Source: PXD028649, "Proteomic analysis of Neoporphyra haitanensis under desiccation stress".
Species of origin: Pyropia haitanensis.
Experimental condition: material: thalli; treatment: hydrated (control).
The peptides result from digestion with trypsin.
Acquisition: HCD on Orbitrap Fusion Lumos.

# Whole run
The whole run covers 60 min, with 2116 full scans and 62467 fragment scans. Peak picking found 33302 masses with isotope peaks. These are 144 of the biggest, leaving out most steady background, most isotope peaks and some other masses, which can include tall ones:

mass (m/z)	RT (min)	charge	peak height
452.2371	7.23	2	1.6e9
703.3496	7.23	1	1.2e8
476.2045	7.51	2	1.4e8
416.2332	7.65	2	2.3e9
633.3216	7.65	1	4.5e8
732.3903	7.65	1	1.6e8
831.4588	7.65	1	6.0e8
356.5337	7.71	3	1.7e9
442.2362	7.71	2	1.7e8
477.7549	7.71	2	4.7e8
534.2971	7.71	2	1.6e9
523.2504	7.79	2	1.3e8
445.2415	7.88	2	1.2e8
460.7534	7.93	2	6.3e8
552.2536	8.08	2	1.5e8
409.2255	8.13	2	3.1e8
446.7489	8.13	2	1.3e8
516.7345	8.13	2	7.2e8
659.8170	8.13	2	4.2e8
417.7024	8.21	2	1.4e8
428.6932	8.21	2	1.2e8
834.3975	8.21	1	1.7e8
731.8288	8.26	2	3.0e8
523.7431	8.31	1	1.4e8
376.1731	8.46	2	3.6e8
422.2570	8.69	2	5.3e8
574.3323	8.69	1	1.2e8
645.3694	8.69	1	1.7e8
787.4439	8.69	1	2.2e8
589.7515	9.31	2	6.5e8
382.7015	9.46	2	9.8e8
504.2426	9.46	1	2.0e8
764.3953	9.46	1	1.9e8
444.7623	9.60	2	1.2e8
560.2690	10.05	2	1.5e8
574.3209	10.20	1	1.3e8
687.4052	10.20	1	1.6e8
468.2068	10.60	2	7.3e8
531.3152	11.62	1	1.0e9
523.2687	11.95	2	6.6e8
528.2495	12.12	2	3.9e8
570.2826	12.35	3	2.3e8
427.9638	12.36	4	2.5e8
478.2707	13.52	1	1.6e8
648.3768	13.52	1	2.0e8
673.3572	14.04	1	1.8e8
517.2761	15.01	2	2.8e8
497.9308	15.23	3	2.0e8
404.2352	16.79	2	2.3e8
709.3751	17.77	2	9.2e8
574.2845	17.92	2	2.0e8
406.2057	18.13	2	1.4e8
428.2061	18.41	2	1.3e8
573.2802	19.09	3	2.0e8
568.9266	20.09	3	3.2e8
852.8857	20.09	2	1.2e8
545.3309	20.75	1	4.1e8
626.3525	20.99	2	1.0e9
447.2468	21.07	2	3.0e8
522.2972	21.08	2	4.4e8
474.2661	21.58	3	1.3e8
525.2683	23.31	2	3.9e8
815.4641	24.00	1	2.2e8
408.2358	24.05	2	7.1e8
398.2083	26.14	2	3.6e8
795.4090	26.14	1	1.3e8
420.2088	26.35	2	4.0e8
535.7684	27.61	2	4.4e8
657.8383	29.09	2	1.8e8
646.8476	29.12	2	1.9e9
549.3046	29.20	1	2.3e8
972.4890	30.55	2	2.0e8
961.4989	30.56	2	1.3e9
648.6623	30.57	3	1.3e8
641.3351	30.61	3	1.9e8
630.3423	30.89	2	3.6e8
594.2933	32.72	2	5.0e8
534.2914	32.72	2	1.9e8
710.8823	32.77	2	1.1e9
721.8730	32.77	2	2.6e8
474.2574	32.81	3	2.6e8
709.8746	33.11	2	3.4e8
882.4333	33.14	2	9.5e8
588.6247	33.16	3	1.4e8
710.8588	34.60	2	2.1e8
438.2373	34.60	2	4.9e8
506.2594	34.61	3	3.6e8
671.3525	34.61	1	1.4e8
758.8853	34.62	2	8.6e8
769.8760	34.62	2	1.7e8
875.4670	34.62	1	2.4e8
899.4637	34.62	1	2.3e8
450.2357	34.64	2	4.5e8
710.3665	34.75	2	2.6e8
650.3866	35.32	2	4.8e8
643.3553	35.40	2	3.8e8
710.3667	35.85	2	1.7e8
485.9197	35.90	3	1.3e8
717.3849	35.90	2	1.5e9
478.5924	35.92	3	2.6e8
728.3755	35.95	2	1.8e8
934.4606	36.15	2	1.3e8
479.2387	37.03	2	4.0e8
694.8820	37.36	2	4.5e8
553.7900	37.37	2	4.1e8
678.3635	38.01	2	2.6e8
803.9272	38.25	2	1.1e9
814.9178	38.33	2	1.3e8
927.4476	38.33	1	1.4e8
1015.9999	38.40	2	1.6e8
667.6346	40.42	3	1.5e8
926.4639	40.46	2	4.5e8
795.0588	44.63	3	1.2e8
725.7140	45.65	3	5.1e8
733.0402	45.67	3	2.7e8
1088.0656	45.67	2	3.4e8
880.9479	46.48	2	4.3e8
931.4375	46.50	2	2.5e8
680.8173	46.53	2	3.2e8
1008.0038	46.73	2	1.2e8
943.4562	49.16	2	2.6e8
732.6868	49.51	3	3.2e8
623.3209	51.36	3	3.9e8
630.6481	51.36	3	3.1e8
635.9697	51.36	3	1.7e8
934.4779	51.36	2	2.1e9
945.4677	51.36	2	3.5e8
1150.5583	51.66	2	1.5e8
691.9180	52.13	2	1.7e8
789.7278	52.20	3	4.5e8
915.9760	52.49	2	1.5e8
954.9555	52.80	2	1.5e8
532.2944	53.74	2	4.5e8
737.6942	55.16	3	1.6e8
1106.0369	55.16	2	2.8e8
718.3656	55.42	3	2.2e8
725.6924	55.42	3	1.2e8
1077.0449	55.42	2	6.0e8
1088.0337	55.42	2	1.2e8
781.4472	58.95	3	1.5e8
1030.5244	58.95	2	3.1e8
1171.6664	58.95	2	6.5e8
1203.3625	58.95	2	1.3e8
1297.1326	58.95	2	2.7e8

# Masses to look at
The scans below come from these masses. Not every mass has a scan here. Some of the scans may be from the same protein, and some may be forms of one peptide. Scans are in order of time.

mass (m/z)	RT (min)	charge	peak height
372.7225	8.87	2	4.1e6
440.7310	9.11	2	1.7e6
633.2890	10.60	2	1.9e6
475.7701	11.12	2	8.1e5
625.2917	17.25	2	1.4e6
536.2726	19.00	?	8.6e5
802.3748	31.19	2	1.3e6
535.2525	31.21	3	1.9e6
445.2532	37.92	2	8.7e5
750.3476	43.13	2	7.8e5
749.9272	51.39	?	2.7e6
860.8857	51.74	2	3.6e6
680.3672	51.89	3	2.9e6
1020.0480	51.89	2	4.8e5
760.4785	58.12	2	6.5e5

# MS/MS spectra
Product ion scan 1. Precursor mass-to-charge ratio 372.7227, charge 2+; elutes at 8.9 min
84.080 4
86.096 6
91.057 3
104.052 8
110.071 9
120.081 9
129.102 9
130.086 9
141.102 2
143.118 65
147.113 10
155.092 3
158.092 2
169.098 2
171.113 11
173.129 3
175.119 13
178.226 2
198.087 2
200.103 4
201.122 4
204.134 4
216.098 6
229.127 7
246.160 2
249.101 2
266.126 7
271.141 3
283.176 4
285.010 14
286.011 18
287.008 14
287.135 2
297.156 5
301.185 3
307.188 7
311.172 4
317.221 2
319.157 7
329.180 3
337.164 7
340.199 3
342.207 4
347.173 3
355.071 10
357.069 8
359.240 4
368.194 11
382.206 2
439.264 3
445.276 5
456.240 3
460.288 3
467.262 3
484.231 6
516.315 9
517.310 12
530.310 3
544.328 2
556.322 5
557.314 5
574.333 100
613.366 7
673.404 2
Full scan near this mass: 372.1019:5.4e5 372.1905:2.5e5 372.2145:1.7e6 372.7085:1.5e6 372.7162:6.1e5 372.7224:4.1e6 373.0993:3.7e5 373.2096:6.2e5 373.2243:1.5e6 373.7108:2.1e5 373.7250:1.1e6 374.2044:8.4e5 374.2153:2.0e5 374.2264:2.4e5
Matched peaks:
y1: 175.12
y3: 359.24
y4: 460.29
y5: 517.31
y6: 574.33
y7: 673.40
b2: 171.11
y1-NH3: 158.09
y2-NH3: 229.13
y6-H2O: 556.32
b5-H2O: 368.19
a2: 143.12
int GGT-H2O: 198.09
int GGT: 216.10
int GGTI: 329.18
Imm-L/I: 86.10
Peptide candidates:
1) AVGGTIAR (high, 99%)
Protein: Uncharacterized protein (I4F81_009731, A0ACC3CAP4, Pyropia yezoensis)

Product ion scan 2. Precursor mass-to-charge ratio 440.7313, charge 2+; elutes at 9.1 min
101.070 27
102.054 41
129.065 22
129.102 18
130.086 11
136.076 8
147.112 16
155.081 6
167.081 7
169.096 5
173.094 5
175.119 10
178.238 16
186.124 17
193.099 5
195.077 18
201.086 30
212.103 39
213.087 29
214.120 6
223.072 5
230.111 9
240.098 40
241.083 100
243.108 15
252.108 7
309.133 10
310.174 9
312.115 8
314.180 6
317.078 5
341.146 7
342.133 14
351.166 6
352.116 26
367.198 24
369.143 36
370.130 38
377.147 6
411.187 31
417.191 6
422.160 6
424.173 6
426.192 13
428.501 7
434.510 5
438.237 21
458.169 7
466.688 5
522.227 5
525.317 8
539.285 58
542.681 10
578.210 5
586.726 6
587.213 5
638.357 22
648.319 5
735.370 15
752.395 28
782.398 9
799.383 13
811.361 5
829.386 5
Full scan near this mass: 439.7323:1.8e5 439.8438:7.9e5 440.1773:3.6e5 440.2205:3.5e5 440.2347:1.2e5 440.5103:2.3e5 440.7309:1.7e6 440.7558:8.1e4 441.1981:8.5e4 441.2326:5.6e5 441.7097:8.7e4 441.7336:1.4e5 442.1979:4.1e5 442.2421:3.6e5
Matched peaks:
y1: 147.11
y2: 310.17
y3: 367.20
y4: 438.24
y5: 539.29
y6: 638.36
y7: 752.40
b2: 129.07
b3: 243.11
y1-H2O: 129.10
y1-NH3: 130.09
y7-NH3: 735.37
b5-NH3: 426.19
a2: 101.07
int TAG-H2O: 212.10
int TAG: 230.11
Imm-Y: 136.08
Peptide candidates:
1) GANVTAGYK (high, 99%)
Protein: Uncharacterized protein (I4F81_011733, A0ACC3CG36, Pyropia yezoensis)

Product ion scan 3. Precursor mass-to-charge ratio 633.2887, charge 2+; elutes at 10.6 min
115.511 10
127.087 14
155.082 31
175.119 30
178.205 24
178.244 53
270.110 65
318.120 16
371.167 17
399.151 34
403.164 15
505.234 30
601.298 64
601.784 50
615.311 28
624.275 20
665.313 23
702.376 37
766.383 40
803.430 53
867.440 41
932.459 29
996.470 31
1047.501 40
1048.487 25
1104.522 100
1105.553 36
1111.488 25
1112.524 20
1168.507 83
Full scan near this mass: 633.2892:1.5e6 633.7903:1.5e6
Matched peaks:
y1: 175.12
y6: 766.38
y7: 867.44
y8: 996.47
y9: 1111.49
y10: 1168.51
b2: 155.08
b3: 270.11
b4: 399.15
y6-CH4SO: 702.38
y7-CH4SO: 803.43
y9-CH4SO: 1047.50
y10-CH4SO: 1104.52
a2: 127.09
precursor-H2O++: 624.28
Peptide candidates:
1) PGDETTM(+15.99)ITER (high, 99%)
Protein: Uncharacterized protein (I4F81_009066, A0ACC3C8J7, Pyropia yezoensis)

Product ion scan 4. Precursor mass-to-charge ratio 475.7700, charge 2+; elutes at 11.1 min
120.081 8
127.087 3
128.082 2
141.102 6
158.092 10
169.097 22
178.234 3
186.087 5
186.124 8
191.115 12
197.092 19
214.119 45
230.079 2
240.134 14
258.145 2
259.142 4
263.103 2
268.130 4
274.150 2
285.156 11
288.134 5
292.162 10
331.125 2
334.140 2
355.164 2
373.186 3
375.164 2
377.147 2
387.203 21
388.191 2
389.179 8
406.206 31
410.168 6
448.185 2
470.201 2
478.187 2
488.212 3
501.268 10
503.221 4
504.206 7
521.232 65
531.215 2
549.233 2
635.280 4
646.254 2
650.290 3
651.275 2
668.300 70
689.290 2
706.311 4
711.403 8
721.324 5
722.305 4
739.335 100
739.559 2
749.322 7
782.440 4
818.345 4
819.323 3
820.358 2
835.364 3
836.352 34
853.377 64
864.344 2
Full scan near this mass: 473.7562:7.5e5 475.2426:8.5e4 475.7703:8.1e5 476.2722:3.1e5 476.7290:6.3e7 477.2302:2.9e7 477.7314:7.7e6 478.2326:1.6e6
Matched peaks:
y4: 501.27
y6: 711.40
y7: 782.44
b2: 169.10
b3: 240.13
y2-NH3: 258.15
a2: 141.10
Peptide candidates:
1) APAPLPEQK (fairly high, 85%)
2) anything else (very low, 15%)
Protein: a variant or close relative of Uncharacterized protein (I4F81_010504, A0ACC3CCW0, Pyropia yezoensis)

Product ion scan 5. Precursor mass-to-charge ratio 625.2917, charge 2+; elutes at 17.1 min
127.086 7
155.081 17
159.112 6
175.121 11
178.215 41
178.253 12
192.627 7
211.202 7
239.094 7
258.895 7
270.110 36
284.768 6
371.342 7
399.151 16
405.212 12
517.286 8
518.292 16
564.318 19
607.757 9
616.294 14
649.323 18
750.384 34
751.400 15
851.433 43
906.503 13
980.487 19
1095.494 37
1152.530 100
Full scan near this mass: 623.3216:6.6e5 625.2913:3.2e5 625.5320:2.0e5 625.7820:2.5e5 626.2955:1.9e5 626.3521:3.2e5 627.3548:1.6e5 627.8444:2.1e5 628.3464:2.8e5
Against scan 3, this peptide measures about 15.99 Da lighter. Recurring here: that scan's b2, b3, b4 and y1. Moved by the same mass: scan 3's y6 to 750.38, y7 to 851.43, y8 to 980.49, y9 to 1095.49, y10 to 1152.53.
Matched peaks:
y1: 175.12
y3: 405.21
y4: 518.29
y5: 649.32
y6: 750.38
y7: 851.43
y8: 980.49
y9: 1095.49
y10: 1152.53
b2: 155.08
b3: 270.11
b4: 399.15
a2: 127.09
precursor-H2O++: 616.29
Peptide candidates:
1) PGDETTMITER (high, 99%)
Protein: Uncharacterized protein (I4F81_009066, A0ACC3C8J7, Pyropia yezoensis)

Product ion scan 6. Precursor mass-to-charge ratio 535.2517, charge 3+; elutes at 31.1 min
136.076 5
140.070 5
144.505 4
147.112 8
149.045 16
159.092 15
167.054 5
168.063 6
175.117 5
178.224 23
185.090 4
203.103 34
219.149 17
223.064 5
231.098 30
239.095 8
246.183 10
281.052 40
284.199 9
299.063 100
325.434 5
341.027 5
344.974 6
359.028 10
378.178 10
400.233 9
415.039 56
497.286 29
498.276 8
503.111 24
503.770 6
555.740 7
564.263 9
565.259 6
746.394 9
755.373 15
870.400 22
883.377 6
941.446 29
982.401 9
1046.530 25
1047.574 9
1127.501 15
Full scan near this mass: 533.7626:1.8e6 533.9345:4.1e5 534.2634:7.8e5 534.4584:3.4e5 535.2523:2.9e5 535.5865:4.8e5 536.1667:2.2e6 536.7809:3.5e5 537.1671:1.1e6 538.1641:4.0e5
Matched peaks:
y1: 147.11
y2: 246.18
y4: 498.28
y7: 755.37
y8: 870.40
y9: 941.45
y10: 1127.50
y10++: 564.26
b2: 231.10
y10-NH3++: 555.74
a2: 203.10
Imm-W: 159.09
Peptide candidates:
1) TEFVWADGAEHDVK (high, 99%)
Protein: Uncharacterized protein (I4F81_010504, A0ACC3CCW0, Pyropia yezoensis)

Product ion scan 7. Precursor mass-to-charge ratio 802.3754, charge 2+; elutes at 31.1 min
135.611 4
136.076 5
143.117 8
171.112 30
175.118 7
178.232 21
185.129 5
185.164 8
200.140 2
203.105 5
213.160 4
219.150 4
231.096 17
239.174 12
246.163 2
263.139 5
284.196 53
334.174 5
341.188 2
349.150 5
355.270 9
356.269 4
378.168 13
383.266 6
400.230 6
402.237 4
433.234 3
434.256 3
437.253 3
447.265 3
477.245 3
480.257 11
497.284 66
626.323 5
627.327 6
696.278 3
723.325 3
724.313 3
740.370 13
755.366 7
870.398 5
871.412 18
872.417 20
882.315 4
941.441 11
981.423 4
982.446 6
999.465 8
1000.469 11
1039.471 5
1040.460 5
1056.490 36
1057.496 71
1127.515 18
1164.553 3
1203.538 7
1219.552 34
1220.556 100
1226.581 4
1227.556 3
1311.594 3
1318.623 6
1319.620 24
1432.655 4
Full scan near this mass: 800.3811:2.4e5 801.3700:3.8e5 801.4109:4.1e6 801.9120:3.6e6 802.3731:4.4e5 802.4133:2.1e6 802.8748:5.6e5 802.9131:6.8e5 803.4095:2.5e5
The same neutral mass as scan 6, in a different charge state and at about the same time. The peaks in common include scan 6's b2, y7, y8, y9 and y10.
Matched peaks:
y7: 755.37
y8: 870.40
y9: 941.44
y10: 1127.52
y11: 1226.58
b2: 231.10
b3: 378.17
y4-H2O: 480.26
a2: 203.11
Peptide candidates:
1) TEFVWADGAEHDVK (fairly high, 90%)
Protein: Uncharacterized protein (I4F81_010504, A0ACC3CCW0, Pyropia yezoensis)
Likely also present: VALVYGQMNEPPGAR, 2+, precursor 801.41. Ions: b2 171.11, y1 175.12, b3 284.20, b4 383.27, y4 400.23, y5 497.28, y6 626.32, y7 740.37, y8 871.41, y9 999.47, y10 1056.49, y11 1219.55, y12 1318.62

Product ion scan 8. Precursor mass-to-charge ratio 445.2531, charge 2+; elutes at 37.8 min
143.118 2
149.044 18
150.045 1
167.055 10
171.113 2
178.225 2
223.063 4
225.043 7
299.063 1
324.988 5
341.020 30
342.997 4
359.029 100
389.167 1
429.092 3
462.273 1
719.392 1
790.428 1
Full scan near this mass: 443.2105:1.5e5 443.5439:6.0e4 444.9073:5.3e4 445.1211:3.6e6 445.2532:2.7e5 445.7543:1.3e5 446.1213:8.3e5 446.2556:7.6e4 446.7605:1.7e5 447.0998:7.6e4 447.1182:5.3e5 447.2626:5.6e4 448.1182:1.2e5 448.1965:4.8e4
Matched peaks:
y4: 462.27
y6: 719.39
y7: 790.43
b2: 171.11
a2: 143.12
Peptide candidates:
1) VAAWMALK (fairly high, 90%)
Protein: Uncharacterized protein (I4F81_001068, A0ACC3BLU4, Pyropia yezoensis)

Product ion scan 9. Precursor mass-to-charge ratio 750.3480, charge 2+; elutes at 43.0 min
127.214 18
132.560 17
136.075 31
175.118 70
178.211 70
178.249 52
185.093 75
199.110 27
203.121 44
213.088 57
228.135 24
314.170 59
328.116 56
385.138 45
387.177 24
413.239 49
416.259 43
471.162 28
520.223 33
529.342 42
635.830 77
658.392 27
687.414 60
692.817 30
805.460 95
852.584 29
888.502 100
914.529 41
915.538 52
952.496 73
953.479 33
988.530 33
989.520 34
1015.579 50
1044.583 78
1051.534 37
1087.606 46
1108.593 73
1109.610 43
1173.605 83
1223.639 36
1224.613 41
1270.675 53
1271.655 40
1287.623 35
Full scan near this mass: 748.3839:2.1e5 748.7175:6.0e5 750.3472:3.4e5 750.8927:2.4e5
Matched peaks:
y1: 175.12
y3: 416.26
y4: 529.34
y5: 658.39
y6: 805.46
y7: 952.50
y10: 1287.62
b2: 213.09
b3: 328.12
b4: 385.14
y7-CH4SO: 888.50
a2: 185.09
Imm-Y: 136.08
Peptide candidates:
1) DPDGYM(+15.99)FELIQR (high, 99%)
Protein: Uncharacterized protein (I4F81_009731, A0ACC3CAP4, Pyropia yezoensis)

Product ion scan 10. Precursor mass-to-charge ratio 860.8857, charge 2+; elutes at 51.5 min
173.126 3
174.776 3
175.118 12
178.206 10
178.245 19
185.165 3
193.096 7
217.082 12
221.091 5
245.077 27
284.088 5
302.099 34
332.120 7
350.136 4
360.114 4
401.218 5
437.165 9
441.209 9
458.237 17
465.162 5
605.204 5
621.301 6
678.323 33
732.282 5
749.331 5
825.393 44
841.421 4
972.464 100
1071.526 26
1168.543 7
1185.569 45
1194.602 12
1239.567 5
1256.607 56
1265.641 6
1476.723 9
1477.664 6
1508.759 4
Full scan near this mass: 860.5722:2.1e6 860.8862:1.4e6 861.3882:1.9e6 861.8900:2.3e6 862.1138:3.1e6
Matched peaks:
y1: 175.12
y3: 401.22
y4: 458.24
y5: 621.30
y6: 678.32
y7: 825.39
y8: 972.46
y9: 1071.53
y10: 1185.57
y11: 1256.61
b2: 245.08
b3: 302.10
b4: 465.16
y4-NH3: 441.21
y10-NH3: 1168.54
b3-H2O: 284.09
b7-NH3: 732.28
a2: 217.08
a4: 437.17
int GY-CO: 193.10
int GY: 221.09
int EGY: 350.14
Peptide candidates:
1) DEGYANVFFGYGPER (high, 99%)
Protein: Uncharacterized protein (I4F81_009731, A0ACC3CAP4, Pyropia yezoensis)

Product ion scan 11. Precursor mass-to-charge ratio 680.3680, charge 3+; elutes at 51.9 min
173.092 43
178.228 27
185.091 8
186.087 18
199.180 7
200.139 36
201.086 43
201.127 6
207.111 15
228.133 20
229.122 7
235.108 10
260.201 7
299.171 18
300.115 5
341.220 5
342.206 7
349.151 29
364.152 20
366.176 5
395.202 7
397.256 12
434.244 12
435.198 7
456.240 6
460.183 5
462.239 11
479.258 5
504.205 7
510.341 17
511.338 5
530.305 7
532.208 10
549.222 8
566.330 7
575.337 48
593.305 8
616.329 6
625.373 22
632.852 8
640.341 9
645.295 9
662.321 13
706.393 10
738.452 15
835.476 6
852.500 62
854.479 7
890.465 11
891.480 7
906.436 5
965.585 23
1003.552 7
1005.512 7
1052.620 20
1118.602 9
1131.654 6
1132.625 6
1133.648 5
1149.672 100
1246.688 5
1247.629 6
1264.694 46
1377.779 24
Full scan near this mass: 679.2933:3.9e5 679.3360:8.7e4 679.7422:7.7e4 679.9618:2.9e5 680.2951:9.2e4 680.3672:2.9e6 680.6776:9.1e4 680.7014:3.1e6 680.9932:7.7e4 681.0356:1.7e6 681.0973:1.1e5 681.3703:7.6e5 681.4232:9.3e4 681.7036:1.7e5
Matched peaks:
y2: 260.20
y3: 397.26
y4: 510.34
y5: 625.37
y6: 738.45
y7: 852.50
y8: 965.59
y9: 1052.62
y10: 1149.67
y10++: 575.34
y11: 1264.69
y11++: 632.85
y12: 1377.78
b2: 201.09
b3: 364.15
b5: 549.22
b6: 662.32
b16++: 890.47
y7-NH3: 835.48
y10-H2O: 1131.65
y10-NH3: 1132.63
y10-H2O++: 566.33
y11-H2O: 1246.69
b5-NH3: 532.21
b6-NH3: 645.30
a2: 173.09
int PS: 185.09
int AN: 186.09
int NI-CO: 200.14
int NI: 228.13
int YA: 235.11
int ANI: 299.17
int NII: 341.22
int IID: 342.21
int YAN: 349.15
int YANI: 462.24
Peptide candidates:
1) AEYANIIDPSINLDLHLK (high, 99%)
Protein: Uncharacterized protein (I4F81_001068, A0ACC3BLU4, Pyropia yezoensis)

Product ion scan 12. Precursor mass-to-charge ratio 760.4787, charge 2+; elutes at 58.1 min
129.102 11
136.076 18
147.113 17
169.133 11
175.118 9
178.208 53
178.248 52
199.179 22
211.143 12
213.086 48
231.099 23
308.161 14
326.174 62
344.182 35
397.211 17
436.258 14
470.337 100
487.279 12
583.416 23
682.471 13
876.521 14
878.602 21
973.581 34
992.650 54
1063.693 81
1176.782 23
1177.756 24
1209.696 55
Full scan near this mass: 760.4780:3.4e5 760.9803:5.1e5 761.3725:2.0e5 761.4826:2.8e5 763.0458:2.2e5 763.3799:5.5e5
Matched peaks:
y1: 147.11
y4: 470.34
y5: 583.42
y8: 878.60
y10: 992.65
y11: 1063.69
y12: 1176.78
b2: 231.10
b3: 344.18
y1-H2O: 129.10
b2-H2O: 213.09
b3-H2O: 326.17
int LP: 211.14
Peptide candidates:
1) ETLIAGGPVVLPLLK (high, 99%)
Protein: Uncharacterized protein (I4F81_002033, A0ACC3BPK8, Pyropia yezoensis)

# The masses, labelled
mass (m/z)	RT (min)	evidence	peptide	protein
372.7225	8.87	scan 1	AVGGTIAR	Uncharacterized protein (A0ACC3CAP4)
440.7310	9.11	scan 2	GANVTAGYK	Uncharacterized protein (A0ACC3CG36)
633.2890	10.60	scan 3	PGDETTM(+15.99)ITER	Uncharacterized protein (A0ACC3C8J7)
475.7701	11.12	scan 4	APAPLPEQK	a variant or close relative of Uncharacterized protein (A0ACC3CCW0)
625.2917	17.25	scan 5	PGDETTMITER	Uncharacterized protein (A0ACC3C8J7)
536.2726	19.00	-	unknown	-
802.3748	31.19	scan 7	TEFVWADGAEHDVK	Uncharacterized protein (A0ACC3CCW0)
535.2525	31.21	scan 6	TEFVWADGAEHDVK	Uncharacterized protein (A0ACC3CCW0)
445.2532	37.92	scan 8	VAAWMALK	Uncharacterized protein (A0ACC3BLU4)
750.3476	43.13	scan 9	DPDGYM(+15.99)FELIQR	Uncharacterized protein (A0ACC3CAP4)
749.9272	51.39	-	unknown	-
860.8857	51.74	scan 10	DEGYANVFFGYGPER	Uncharacterized protein (A0ACC3CAP4)
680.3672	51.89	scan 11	AEYANIIDPSINLDLHLK	Uncharacterized protein (A0ACC3BLU4)
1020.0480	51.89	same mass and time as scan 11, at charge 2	AEYANIIDPSINLDLHLK	Uncharacterized protein (A0ACC3BLU4)
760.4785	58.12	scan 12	ETLIAGGPVVLPLLK	Uncharacterized protein (A0ACC3BPK8)

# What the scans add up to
- Scans 1, 9 and 10: 3 peptides of Uncharacterized protein (I4F81_009731, A0ACC3CAP4, Pyropia yezoensis). These scans cover residues 1078-1092, 1161-1172 and 1266-1273 of its 1310 residues.
- Scans 4, 6 and 7: 2 peptides of Uncharacterized protein (I4F81_010504, A0ACC3CCW0, Pyropia yezoensis) or of its close relatives.
- Scans 8 and 11: 2 peptides of Uncharacterized protein (I4F81_001068, A0ACC3BLU4, Pyropia yezoensis). These scans cover residues 111-128 and 144-151 of its 165 residues.